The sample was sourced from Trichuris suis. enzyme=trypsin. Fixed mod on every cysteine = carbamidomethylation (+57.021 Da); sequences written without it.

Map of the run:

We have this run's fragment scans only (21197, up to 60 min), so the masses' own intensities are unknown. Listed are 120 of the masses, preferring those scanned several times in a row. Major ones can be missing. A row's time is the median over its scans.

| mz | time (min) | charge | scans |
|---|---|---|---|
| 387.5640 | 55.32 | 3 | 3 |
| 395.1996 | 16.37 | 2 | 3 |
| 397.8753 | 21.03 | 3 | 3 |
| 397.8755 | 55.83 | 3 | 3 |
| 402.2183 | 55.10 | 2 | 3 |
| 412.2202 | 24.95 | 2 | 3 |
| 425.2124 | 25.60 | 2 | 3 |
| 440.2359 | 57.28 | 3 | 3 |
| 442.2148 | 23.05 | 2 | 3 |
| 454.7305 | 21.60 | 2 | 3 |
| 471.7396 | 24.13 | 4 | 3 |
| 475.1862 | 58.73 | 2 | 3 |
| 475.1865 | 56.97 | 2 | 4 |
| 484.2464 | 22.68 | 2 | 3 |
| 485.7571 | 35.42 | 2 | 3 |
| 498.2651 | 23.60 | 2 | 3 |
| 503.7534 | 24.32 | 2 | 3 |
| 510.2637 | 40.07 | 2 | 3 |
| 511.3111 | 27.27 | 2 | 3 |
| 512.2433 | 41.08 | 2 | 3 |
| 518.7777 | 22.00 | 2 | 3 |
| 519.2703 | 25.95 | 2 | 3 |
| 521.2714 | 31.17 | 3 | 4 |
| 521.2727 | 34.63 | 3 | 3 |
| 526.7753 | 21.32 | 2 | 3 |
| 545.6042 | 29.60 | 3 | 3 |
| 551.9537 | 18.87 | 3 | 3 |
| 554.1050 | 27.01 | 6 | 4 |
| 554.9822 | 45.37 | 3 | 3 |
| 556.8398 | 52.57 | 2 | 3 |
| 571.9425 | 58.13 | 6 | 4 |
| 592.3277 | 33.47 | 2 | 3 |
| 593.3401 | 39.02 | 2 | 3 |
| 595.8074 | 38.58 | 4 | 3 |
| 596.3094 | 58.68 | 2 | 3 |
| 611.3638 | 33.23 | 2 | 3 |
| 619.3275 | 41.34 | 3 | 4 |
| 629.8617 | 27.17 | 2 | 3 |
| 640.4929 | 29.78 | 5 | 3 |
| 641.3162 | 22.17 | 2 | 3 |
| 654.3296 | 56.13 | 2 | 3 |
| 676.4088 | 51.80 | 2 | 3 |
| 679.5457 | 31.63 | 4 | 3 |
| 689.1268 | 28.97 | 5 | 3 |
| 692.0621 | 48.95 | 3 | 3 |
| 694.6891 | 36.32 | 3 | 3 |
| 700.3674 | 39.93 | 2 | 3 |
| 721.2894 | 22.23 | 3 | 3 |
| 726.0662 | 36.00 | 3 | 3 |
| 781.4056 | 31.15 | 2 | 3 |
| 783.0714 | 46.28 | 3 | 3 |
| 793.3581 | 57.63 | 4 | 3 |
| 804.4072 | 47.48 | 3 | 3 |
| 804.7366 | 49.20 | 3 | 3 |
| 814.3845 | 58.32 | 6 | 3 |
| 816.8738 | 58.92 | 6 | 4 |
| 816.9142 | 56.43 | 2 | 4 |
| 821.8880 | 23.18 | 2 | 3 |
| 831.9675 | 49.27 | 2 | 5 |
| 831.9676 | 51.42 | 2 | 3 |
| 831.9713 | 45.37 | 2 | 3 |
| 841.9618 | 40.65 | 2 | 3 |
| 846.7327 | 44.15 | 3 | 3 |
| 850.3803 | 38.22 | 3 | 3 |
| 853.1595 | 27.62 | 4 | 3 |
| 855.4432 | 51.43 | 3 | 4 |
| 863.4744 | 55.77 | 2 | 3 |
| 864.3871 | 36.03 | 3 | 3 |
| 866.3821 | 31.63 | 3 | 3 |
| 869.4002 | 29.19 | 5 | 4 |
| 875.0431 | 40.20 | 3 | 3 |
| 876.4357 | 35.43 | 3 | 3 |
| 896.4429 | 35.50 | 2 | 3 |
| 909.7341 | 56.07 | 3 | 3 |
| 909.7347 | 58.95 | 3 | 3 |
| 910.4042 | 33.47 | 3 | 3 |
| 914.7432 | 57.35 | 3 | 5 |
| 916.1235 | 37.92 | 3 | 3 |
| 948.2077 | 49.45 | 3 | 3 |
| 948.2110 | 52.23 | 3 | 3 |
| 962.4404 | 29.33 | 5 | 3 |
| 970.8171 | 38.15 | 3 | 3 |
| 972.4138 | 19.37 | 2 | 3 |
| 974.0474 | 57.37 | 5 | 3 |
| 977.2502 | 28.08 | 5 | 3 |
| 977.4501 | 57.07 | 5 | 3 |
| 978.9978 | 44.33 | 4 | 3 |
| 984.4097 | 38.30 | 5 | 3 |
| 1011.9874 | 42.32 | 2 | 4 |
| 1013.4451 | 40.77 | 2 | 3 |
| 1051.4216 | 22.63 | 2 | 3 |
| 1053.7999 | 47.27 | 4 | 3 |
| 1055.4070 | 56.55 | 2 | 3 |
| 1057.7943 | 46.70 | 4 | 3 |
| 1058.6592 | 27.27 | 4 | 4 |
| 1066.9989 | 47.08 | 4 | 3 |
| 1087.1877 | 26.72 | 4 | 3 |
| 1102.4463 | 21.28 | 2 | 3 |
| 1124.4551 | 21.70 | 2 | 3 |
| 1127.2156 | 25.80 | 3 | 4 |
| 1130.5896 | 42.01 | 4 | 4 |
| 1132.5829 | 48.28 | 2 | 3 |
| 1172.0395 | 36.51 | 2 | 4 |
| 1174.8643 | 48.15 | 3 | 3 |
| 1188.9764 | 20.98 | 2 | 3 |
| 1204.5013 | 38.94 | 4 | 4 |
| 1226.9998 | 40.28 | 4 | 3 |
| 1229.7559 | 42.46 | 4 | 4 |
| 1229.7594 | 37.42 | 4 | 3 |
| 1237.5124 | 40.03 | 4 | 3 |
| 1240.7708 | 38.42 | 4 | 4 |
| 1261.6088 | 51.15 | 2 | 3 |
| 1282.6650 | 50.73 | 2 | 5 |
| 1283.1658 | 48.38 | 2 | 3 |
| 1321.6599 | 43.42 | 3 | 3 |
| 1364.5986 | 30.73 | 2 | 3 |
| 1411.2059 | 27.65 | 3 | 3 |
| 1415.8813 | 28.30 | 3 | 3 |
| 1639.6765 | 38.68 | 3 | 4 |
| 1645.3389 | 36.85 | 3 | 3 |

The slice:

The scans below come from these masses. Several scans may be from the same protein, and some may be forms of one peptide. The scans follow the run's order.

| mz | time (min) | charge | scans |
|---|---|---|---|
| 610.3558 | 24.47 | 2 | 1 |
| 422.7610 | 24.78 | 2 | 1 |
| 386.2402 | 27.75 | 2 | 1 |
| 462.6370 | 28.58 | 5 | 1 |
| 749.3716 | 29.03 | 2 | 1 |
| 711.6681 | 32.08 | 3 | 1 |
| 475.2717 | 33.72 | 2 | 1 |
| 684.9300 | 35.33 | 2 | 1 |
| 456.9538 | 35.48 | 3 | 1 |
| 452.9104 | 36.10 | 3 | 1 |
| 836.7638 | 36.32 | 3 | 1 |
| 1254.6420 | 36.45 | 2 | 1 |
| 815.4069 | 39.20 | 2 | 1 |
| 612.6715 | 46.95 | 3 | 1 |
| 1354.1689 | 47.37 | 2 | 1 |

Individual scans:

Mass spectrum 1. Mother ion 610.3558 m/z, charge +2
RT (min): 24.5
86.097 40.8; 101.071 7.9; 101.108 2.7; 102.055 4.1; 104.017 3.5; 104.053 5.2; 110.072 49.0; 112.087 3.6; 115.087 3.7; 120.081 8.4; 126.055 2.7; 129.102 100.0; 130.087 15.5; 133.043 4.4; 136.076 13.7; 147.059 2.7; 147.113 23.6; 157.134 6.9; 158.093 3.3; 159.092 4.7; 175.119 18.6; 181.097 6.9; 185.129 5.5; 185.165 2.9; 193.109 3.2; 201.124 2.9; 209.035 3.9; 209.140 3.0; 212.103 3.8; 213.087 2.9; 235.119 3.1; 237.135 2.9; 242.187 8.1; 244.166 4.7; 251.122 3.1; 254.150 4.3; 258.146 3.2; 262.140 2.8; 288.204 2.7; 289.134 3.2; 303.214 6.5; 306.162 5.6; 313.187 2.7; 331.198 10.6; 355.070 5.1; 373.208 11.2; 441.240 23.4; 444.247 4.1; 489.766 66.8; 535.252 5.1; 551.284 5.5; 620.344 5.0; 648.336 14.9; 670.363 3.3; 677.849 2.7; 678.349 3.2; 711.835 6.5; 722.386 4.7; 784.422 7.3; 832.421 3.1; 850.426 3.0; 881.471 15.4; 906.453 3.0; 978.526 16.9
Annotated peaks: 147.113 (y1), 331.198 (y3), 784.422 (y8), 881.471 (y9), 441.240 (y9++), 978.526 (y10), 489.766 (y10++), 242.187 (b2), 129.102 (y1-H2O), 130.087 (y1-NH3), 313.187 (y3-H2O), 212.103 (PGG internal), 535.252 (PPGGPE internal), 551.284 (PGGPEL internal), 86.097 (imm(L/I)), 101.108 (imm(K)), 102.055 (imm(E))
Suggested sequence: LKPPGGPELPSK (80%)
Source protein: Aconitate hydratase, mitochondrial (M513_03742, A0A085NGY1), if the peptide is right

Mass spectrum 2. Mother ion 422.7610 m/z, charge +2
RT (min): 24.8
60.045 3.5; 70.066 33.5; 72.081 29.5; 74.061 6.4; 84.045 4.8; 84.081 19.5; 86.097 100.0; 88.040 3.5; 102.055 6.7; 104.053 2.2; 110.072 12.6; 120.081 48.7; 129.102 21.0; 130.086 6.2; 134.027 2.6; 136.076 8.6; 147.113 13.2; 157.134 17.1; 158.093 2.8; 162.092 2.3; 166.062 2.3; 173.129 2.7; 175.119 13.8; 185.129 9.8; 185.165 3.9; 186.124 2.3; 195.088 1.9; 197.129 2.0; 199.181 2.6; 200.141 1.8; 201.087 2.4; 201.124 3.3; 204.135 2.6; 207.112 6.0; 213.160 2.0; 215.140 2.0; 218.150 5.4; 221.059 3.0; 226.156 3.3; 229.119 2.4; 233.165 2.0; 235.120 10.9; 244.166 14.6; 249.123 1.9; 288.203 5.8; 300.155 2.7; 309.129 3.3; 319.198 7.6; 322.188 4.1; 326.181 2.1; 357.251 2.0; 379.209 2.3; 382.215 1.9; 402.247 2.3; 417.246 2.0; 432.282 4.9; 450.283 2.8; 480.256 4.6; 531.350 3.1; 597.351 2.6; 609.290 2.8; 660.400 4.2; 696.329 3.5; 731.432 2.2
Annotated peaks: 147.113 (y1), 218.150 (y2), 319.198 (y3), 432.282 (y4), 531.350 (y5), 660.400 (y6), 731.432 (y7), 185.129 (b2), 129.102 (y1-H2O), 130.086 (y1-NH3), 200.141 (y2-H2O), 201.124 (y2-NH3), 322.188 (y6-NH3++), 157.134 (a2), 185.165 (VL-CO internal), 197.129 (LT-H2O internal), 201.087 (AE internal), 213.160 (VL internal), 215.140 (LT internal), 229.119 (EV internal), 300.155 (AEV internal), 72.081 (imm(V)), 74.061 (imm(T)), 84.045 (imm(E-H2O)), 84.081 (imm(K-NH3)), 86.097 (imm(L/I)), 102.055 (imm(E))
Suggested sequence: LAEVLTAK (99%)
Source protein: Aconitate hydratase, mitochondrial (M513_03742, A0A085NGY1)

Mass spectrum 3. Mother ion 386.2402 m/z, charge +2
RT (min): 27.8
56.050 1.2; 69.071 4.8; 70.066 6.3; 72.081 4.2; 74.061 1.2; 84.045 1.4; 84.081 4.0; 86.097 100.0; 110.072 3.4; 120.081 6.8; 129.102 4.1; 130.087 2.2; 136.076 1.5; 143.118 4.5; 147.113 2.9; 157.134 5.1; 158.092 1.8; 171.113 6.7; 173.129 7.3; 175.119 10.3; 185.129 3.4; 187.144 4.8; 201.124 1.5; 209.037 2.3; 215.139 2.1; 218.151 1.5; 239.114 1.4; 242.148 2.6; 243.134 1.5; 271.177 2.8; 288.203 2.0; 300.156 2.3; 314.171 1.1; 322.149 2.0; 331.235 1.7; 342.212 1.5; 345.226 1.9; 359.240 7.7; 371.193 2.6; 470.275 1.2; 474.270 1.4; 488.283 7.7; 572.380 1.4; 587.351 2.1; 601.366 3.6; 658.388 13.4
Annotated peaks: 175.119 (y1), 288.203 (y2), 359.240 (y3), 488.283 (y4), 601.366 (y5), 658.388 (y6), 171.113 (b2), 158.092 (y1-NH3), 271.177 (y2-NH3), 342.212 (y3-NH3), 470.275 (y4-H2O), 143.118 (a2), 157.134 (AI-CO internal), 185.129 (AI internal), 215.139 (LE-CO internal), 243.134 (LE internal), 300.156 (GLE internal), 314.171 (LEA internal), 371.193 (GLEA internal), 84.045 (imm(E-H2O)), 86.097 (imm(L/I))
Suggested sequence: IGLEAIR (99%)
Source protein: PCI domain-containing protein (M513_05730, A0A085NAK2)

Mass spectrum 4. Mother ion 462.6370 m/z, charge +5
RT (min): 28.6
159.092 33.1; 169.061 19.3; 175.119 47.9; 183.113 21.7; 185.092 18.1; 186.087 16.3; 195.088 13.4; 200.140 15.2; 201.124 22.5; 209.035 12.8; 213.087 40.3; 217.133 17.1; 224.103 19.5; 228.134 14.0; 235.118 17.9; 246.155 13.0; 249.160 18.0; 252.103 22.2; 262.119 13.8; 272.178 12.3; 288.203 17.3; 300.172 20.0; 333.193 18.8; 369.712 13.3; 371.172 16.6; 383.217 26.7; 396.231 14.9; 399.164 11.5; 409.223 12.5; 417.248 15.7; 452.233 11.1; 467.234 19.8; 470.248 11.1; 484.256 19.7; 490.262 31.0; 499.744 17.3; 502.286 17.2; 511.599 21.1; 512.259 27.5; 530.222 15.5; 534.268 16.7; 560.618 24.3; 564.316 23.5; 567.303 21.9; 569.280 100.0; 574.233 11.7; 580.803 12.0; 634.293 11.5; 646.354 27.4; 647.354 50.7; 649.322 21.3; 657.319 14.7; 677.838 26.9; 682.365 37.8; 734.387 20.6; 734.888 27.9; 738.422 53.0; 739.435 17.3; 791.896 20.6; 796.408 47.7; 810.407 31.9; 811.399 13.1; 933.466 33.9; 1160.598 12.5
Annotated peaks: 175.119 (y1), 246.155 (y2), 383.217 (y3), 512.259 (y4), 569.280 (y5), 682.365 (y6), 796.408 (y7), 933.466 (y8), 467.234 (y8++), 1160.598 (y10), 580.803 (y10++), 649.322 (y11++), 677.838 (y12++), 452.233 (y12+++), 734.387 (y13++), 791.896 (y14++), 560.618 (y15+++), 228.134 (b2), 200.140 (a2), 634.293 (PDLGHN internal), 734.888 (y13++ M+1)
Suggested sequence: LNGPFTPDLGHNIHNIGEHAR (99%)
Source protein: Aconitate hydratase, mitochondrial (M513_03742, A0A085NGY1)

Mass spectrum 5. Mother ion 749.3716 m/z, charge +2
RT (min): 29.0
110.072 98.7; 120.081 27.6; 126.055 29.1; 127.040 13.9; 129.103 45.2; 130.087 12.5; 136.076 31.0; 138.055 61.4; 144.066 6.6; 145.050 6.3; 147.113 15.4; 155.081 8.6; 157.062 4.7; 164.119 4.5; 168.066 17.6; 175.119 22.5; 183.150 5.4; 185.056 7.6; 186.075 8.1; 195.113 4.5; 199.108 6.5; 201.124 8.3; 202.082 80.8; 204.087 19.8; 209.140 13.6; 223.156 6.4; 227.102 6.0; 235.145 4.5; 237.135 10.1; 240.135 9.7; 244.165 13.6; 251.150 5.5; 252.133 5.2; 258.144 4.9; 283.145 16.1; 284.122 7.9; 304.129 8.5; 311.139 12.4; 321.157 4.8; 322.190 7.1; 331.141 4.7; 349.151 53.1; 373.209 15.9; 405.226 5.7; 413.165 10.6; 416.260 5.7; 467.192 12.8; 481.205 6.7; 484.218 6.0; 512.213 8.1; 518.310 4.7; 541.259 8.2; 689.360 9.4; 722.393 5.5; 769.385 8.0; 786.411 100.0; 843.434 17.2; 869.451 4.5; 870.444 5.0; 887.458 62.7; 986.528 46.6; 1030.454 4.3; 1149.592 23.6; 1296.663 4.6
Annotated peaks: 175.119 (y1), 416.260 (y3), 689.360 (y6), 786.411 (y7), 887.458 (y8), 986.528 (y9), 1149.592 (y10), 1296.663 (y11), 202.082 (b2), 349.151 (b3), 512.213 (b4), 769.385 (y7-NH3), 869.451 (y8-H2O), 185.056 (b2-NH3), 331.141 (b3-H2O), 321.157 (a3), 484.218 (a4), 155.081 (PG internal), 199.108 (TP internal), 201.124 (VT internal), 283.145 (FY-CO internal), 311.139 (FY internal), 120.081 (imm(F)), 136.076 (imm(Y))
Suggested sequence: SNFYVTPGSEQIR (99%)
Source protein: Aconitate hydratase, mitochondrial (M513_03742, A0A085NGY1)

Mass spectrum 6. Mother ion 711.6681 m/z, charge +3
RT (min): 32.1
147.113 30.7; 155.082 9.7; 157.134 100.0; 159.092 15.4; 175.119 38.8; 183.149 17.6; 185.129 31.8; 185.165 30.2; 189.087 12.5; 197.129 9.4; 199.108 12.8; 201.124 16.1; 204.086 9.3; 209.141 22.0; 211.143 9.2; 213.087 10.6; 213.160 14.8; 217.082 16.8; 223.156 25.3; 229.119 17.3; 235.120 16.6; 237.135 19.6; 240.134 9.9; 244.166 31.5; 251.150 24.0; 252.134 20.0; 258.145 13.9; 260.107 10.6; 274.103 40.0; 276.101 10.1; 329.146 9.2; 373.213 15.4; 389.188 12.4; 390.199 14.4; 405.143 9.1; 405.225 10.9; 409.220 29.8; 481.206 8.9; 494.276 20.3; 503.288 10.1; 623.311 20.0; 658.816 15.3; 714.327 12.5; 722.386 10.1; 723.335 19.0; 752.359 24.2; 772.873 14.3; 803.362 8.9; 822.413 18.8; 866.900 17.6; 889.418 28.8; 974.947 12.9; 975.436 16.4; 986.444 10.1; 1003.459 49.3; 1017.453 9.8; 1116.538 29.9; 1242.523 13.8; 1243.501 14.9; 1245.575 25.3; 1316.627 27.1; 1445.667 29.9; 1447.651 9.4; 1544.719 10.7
Annotated peaks: 175.119 (y1), 494.276 (y4), 623.311 (y5), 752.359 (y6), 889.418 (y7), 1003.459 (y8), 1116.538 (y9), 1245.575 (y10), 1316.627 (y11), 658.816 (y11++), 1445.667 (y12), 723.335 (y12++), 1544.719 (y13), 772.873 (y13++), 866.900 (y15++), 974.947 (y17++), 185.129 (b2), 1017.453 (b10), 986.444 (y8-NH3), 714.327 (y12-H2O++), 157.134 (a2), 244.166 (a3), 189.087 (SE-CO internal), 201.124 (IS internal), 217.082 (SE internal), 229.119 (VE internal), 274.103 (SEG internal), 405.143 (SEGM internal)
Suggested sequence: AISEGMVEAEINHEEGYVR (99%)
Source protein: PCI domain-containing protein (M513_05730, A0A085NAK2)

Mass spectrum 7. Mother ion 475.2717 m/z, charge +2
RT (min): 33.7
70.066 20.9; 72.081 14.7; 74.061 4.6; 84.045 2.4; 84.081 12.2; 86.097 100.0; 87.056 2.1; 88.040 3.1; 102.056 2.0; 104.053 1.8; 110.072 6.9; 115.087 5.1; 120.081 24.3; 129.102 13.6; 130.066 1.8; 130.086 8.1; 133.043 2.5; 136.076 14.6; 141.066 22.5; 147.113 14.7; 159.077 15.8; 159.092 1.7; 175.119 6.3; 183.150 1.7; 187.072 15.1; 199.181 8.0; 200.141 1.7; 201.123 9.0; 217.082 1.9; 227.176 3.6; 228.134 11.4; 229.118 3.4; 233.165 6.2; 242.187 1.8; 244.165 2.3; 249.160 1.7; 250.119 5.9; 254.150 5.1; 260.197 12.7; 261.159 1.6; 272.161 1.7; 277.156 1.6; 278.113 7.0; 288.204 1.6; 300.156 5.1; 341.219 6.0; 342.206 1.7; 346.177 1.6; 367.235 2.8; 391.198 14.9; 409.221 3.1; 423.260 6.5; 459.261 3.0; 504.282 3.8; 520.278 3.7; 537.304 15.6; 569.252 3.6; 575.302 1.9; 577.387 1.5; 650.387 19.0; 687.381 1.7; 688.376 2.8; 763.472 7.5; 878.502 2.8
Annotated peaks: 147.113 (y1), 260.197 (y2), 423.260 (y3), 537.304 (y4), 650.387 (y5), 763.472 (y6), 878.502 (y7), 187.072 (b2), 300.156 (b3), 129.102 (y1-H2O), 130.086 (y1-NH3), 242.187 (y2-H2O), 520.278 (y4-NH3), 159.077 (a2), 272.161 (a3), 199.181 (LL-CO internal), 200.141 (LN-CO internal), 201.123 (DL-CO internal), 227.176 (LL internal), 228.134 (LN internal), 229.118 (DL internal), 249.160 (YL-CO internal), 250.119 (NY-CO internal), 277.156 (YL internal), 278.113 (NY internal), 341.219 (LLN internal), 391.198 (LNY internal), 504.282 (LLNY internal), 84.081 (imm(K-NH3)), 86.097 (imm(L/I)), 87.056 (imm(N)), 88.040 (imm(D)), 136.076 (imm(Y))
Suggested sequence: ADLLNYLK (99%)
Source protein: PCI domain-containing protein (M513_05730, A0A085NAK2)

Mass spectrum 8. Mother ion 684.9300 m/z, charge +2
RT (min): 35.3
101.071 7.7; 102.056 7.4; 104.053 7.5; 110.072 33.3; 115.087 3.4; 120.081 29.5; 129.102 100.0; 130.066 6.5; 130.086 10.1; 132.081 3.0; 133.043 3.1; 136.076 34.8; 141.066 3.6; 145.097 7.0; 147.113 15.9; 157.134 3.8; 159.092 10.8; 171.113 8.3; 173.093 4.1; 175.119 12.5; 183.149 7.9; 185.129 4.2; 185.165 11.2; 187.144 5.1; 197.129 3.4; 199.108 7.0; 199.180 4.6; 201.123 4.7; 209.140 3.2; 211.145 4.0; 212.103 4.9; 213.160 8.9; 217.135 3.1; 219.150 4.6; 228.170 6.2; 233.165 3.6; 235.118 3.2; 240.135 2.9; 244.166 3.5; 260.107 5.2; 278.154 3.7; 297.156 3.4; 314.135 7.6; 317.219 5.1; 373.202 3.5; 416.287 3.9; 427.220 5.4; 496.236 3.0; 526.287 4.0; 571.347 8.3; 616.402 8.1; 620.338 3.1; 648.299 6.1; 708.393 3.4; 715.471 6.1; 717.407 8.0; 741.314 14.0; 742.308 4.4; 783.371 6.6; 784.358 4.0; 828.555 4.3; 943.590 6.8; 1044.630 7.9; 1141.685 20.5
Annotated peaks: 147.113 (y1), 317.219 (y3), 416.287 (y4), 616.402 (y6), 715.471 (y7), 828.555 (y8), 943.590 (y9), 1044.630 (y10), 1141.685 (y11), 571.347 (y11++), 228.170 (b2), 129.102 (y1-H2O), 130.086 (y1-NH3), 211.145 (b2-NH3)
Suggested sequence: VKPTDLVSLVGLK (99%)
Source protein: Aconitate hydratase, mitochondrial (M513_03742, A0A085NGY1)

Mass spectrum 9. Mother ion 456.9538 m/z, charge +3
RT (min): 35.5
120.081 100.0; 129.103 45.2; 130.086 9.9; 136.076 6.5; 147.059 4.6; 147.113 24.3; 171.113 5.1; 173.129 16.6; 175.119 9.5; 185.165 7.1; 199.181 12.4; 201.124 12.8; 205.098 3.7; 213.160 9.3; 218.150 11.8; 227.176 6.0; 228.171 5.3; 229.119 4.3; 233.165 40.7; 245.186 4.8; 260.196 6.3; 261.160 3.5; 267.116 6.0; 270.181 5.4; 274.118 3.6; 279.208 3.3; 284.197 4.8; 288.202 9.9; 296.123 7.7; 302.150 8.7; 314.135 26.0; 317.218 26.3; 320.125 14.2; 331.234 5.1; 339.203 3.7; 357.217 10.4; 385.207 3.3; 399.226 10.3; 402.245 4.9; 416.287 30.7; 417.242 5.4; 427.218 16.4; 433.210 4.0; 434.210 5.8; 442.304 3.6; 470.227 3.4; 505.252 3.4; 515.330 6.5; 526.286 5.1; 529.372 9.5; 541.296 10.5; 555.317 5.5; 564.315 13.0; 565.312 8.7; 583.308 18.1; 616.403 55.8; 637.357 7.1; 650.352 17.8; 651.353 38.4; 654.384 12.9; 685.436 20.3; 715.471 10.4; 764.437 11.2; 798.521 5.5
The same neutral mass as scan 8, at another charge and at about the same time. Recurring here: that scan's b2, y1, y3, y4, y6 and y7.
Annotated peaks: 147.113 (y1), 260.196 (y2), 317.218 (y3), 416.287 (y4), 529.372 (y5), 616.403 (y6), 715.471 (y7), 228.171 (b2), 541.296 (b5), 654.384 (b6), 129.103 (y1-H2O), 130.086 (y1-NH3), 637.357 (b6-NH3), 270.181 (LVG internal), 296.123 (PTD-H2O internal), 314.135 (PTD internal), 427.218 (PTDL internal), 526.286 (PTDLV internal)
Suggested sequence: VKPTDLVSLVGLK (99%)
Source protein: Aconitate hydratase, mitochondrial (M513_03742, A0A085NGY1)

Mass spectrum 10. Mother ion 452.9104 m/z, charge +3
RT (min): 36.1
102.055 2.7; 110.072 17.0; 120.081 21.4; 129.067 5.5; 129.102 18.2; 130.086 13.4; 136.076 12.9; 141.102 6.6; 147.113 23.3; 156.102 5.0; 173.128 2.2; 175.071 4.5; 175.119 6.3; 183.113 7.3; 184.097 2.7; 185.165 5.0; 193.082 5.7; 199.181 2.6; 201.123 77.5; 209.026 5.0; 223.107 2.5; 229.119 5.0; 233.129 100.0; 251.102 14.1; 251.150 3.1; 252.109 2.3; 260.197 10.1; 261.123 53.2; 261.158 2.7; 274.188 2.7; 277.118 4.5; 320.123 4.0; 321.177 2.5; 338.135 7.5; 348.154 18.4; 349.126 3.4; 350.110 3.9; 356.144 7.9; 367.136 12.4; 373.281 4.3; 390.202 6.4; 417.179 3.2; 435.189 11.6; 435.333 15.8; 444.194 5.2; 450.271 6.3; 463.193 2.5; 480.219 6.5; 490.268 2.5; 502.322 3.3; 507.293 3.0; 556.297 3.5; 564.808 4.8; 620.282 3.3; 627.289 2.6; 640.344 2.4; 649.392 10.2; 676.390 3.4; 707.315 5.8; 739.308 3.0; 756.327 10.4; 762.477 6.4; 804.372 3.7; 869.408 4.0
Annotated peaks: 147.113 (y1), 260.197 (y2), 373.281 (y3), 502.322 (y4), 649.392 (y5), 762.477 (y6), 450.271 (y7++), 507.293 (y8++), 564.808 (y9++), 229.119 (b2), 129.102 (y1-H2O), 130.086 (y1-NH3), 556.297 (y9-NH3++), 201.123 (a2), 367.136 (DNH internal), 390.202 (IFE internal), 480.219 (LDNH internal), 102.055 (imm(E)), 110.072 (imm(H)), 120.081 (imm(F))
Suggested sequence: DLDNHIFEILK (99%)
Source protein: PCI domain-containing protein (M513_05730, A0A085NAK2)

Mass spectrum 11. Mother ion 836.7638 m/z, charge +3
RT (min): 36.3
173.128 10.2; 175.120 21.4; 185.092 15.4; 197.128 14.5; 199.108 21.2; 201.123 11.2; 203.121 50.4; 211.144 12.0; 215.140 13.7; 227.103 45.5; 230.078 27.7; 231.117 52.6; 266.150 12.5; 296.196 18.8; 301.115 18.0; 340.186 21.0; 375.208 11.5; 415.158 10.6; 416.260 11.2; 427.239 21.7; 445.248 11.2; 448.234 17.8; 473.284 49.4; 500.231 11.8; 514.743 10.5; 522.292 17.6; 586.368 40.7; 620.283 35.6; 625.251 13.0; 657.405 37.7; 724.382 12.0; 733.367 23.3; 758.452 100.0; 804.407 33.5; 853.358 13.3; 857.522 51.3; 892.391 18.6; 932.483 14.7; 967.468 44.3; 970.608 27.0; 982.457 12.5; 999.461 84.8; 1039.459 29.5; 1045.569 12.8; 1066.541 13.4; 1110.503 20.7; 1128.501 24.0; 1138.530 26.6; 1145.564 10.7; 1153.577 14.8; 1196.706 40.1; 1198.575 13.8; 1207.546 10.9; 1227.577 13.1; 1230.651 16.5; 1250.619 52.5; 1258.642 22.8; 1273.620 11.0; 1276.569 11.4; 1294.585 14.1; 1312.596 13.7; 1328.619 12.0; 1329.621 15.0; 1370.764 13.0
Annotated peaks: 175.120 (y1), 416.260 (y4), 473.284 (y5), 586.368 (y6), 657.405 (y7), 758.452 (y8), 857.522 (y9), 970.608 (y10), 1196.706 (y12), 1370.764 (y14), 230.078 (b2), 301.115 (b3), 415.158 (b4), 892.391 (b9), 1039.459 (b10), 1138.530 (b11), 1312.596 (b13), 1207.546 (b12-H2O), 1294.585 (b13-H2O), 340.186 (PEL internal)
Suggested sequence: NDANPATHAFVSSPELVTAIGLAGR (99%)
Source protein: Aconitate hydratase, mitochondrial (M513_03742, A0A085NGY1)

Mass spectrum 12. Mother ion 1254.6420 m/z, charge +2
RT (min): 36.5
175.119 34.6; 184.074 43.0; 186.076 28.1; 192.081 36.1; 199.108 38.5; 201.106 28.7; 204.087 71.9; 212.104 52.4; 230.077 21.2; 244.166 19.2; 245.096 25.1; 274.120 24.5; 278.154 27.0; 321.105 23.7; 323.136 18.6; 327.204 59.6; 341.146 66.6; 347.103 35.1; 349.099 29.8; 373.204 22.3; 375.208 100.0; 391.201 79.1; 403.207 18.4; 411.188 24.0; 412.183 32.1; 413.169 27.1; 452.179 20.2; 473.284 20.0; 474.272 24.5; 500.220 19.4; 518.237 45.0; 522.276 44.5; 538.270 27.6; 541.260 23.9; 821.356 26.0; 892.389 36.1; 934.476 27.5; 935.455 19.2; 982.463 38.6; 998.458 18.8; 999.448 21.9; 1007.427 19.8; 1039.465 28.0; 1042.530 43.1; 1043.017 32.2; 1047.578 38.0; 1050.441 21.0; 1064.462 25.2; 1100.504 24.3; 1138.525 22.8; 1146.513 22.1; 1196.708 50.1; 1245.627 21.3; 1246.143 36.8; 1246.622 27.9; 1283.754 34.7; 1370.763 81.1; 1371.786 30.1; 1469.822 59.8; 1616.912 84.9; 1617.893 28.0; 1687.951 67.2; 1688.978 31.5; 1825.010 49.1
The same neutral mass as scan 11, in a different charge state and at about the same time. The peaks in common include that scan's b2, b9, b10, b11, y1, y5, y12 and y14.
Annotated peaks: 175.119 (y1), 473.284 (y5), 1196.708 (y12), 1283.754 (y13), 1370.763 (y14), 1469.822 (y15), 1616.912 (y16), 1687.951 (y17), 1825.010 (y18), 1047.578 (y21++), 230.077 (b2), 821.356 (b8), 892.389 (b9), 1039.465 (b10), 1138.525 (b11), 1245.627 (precursor-H2O++), 1246.143 (precursor-NH3++)
Suggested sequence: NDANPATHAFVSSPELVTAIGLAGR (90%)
Source protein: Aconitate hydratase, mitochondrial (M513_03742, A0A085NGY1)

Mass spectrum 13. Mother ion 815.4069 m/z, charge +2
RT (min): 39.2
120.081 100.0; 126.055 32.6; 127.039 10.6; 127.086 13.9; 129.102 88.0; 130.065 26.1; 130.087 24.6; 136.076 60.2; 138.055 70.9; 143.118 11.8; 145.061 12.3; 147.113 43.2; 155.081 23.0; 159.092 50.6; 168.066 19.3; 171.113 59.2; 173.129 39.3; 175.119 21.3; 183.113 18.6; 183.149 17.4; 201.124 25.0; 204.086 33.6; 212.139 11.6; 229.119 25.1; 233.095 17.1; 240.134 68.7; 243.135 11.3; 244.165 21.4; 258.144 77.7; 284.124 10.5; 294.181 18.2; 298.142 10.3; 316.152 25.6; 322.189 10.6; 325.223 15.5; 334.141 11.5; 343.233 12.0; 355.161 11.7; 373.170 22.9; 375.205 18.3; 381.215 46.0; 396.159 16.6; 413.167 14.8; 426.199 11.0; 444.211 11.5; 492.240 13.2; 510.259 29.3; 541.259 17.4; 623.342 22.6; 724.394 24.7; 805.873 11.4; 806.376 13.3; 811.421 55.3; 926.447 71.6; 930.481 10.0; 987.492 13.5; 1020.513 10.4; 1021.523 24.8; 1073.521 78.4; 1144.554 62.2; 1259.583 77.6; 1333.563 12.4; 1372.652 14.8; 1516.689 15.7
Annotated peaks: 147.113 (y1), 294.181 (y2), 381.215 (y3), 510.259 (y4), 623.342 (y5), 724.394 (y6), 811.421 (y7), 926.447 (y8), 1073.521 (y9), 1144.554 (y10), 1259.583 (y11), 1372.652 (y12), 171.113 (b2), 258.144 (b3), 129.102 (y1-H2O), 130.087 (y1-NH3), 492.240 (y4-H2O), 240.134 (b3-H2O), 143.118 (a2), 145.061 (GS internal), 173.129 (SL-CO internal), 183.113 (SL-H2O internal), 201.124 (SL internal), 229.119 (LD internal), 243.135 (LE internal), 298.142 (SLD-H2O internal), 316.152 (SLD internal), 334.141 (DAF internal), 373.170 (GSLD internal), 120.081 (imm(F))
Suggested sequence: IGSLDAFDSTLESFK (99%)
Source protein: PCI domain-containing protein (M513_05730, A0A085NAK2)

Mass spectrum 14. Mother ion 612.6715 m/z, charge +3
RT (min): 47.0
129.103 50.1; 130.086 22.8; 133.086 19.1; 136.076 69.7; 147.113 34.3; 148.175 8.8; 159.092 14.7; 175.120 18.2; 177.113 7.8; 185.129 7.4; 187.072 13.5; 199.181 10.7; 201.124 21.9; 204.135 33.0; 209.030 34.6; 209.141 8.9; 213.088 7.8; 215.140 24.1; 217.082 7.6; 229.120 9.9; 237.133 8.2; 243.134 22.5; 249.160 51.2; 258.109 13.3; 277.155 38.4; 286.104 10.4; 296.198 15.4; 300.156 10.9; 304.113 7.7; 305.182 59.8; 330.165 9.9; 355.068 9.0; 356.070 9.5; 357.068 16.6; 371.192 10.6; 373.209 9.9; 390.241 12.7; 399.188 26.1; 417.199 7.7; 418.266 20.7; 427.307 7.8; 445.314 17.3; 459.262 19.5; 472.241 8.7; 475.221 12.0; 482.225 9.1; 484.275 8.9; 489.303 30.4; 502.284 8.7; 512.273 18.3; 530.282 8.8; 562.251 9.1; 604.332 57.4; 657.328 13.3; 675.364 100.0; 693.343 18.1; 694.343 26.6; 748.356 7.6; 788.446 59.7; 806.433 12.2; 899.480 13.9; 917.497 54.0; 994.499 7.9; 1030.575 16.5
Annotated peaks: 147.113 (y1), 204.135 (y2), 305.182 (y3), 418.266 (y4), 489.303 (y5), 604.332 (y6), 675.364 (y7), 788.446 (y8), 917.497 (y9), 1030.575 (y10), 277.155 (b2), 390.241 (b3), 693.343 (b6), 806.433 (b7), 129.103 (y1-H2O), 130.086 (y1-NH3), 201.124 (y4-NH3++), 899.480 (y9-H2O), 459.262 (b4-H2O), 249.160 (a2), 185.129 (LA internal), 187.072 (AD internal), 215.140 (LT internal), 217.082 (SE internal), 243.134 (IE internal), 258.109 (ADA internal), 286.104 (SES-H2O internal), 300.156 (LAD internal), 304.113 (SES internal), 330.165 (ISE internal), 371.192 (LADA internal), 417.199 (ISES internal), 136.076 (imm(Y))
Suggested sequence: IYISESLIELADALTGK (99%)
Source protein: PCI domain-containing protein (M513_05730, A0A085NAK2)

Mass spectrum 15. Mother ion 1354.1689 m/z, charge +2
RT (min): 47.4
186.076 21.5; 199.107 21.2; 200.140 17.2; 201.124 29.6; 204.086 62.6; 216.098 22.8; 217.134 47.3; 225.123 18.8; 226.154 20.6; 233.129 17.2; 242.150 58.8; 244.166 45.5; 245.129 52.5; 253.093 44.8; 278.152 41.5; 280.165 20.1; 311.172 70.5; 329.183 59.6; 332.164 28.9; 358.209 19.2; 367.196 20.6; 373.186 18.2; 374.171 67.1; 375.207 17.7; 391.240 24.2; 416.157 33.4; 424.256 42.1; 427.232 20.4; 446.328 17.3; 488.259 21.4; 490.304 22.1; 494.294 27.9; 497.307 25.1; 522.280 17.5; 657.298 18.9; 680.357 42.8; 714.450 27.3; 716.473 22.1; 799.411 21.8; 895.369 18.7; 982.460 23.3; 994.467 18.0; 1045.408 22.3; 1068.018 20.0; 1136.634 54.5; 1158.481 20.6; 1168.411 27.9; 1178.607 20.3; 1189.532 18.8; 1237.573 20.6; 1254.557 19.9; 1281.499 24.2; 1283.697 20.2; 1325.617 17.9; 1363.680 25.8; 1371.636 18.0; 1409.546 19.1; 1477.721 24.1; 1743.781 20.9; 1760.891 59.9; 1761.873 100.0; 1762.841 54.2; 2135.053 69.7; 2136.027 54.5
Annotated peaks: 278.152 (y2), 391.240 (y3), 490.304 (y4), 716.473 (y6), 1178.607 (y10), 1363.680 (y12), 1477.721 (y13), 1760.891 (y15), 242.150 (b2), 329.183 (b3), 225.123 (b2-NH3), 311.172 (b3-H2O), 424.256 (b4-H2O), 799.411 (b7-H2O), 1325.617 (b11-H2O), 332.164 (SLM internal), 374.171 (PFE internal), 657.298 (PFEPW internal)
Suggested sequence: LQSLMPFEPWNGQDMTDLLVLMK with an M+1 precursor (55%); or LQSLMPFEPWN(deam)GQDMTDLLVLMK (30%)
Source protein: Aconitate hydratase, mitochondrial (M513_03742, A0A085NGY1)

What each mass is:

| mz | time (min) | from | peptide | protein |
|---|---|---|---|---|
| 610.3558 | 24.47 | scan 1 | LKPPGGPELPSK (uncertain) | Aconitate hydratase, mitochondrial (A0A085NGY1), if the peptide is right |
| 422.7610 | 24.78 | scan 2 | LAEVLTAK | Aconitate hydratase, mitochondrial (A0A085NGY1) |
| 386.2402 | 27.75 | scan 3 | IGLEAIR | PCI domain-containing protein (A0A085NAK2) |
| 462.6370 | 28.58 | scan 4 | LNGPFTPDLGHNIHNIGEHAR | Aconitate hydratase, mitochondrial (A0A085NGY1) |
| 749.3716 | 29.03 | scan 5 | SNFYVTPGSEQIR | Aconitate hydratase, mitochondrial (A0A085NGY1) |
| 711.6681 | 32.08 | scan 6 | AISEGMVEAEINHEEGYVR | PCI domain-containing protein (A0A085NAK2) |
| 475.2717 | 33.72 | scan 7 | ADLLNYLK | PCI domain-containing protein (A0A085NAK2) |
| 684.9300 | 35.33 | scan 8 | VKPTDLVSLVGLK | Aconitate hydratase, mitochondrial (A0A085NGY1) |
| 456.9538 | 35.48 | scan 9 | VKPTDLVSLVGLK | Aconitate hydratase, mitochondrial (A0A085NGY1) |
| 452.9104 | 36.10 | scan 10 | DLDNHIFEILK | PCI domain-containing protein (A0A085NAK2) |
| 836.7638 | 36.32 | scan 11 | NDANPATHAFVSSPELVTAIGLAGR | Aconitate hydratase, mitochondrial (A0A085NGY1) |
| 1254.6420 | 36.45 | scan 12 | NDANPATHAFVSSPELVTAIGLAGR | Aconitate hydratase, mitochondrial (A0A085NGY1) |
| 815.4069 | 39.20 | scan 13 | IGSLDAFDSTLESFK | PCI domain-containing protein (A0A085NAK2) |
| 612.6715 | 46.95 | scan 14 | IYISESLIELADALTGK | PCI domain-containing protein (A0A085NAK2) |
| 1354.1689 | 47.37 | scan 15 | LQSLMPFEPWNGQDMTDLLVLMK with an M+1 precursor (uncertain) | Aconitate hydratase, mitochondrial (A0A085NGY1) |

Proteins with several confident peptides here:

- Scans 2, 4, 5, 8, 9, 11, 12 and 15: 6 peptides of Aconitate hydratase, mitochondrial (M513_03742, A0A085NGY1). These scans cover residues 258-265, 356-376, 419-431, 487-511, 572-594 and 725-737 of its 787 residues. Scan 1 may belong here too.
- Scans 3, 6, 7, 10, 13 and 14: 6 peptides of PCI domain-containing protein (M513_05730, A0A085NAK2). These scans cover residues 30-40, 95-102, 224-240, 336-350, 384-390 and 408-426 of its 500 residues.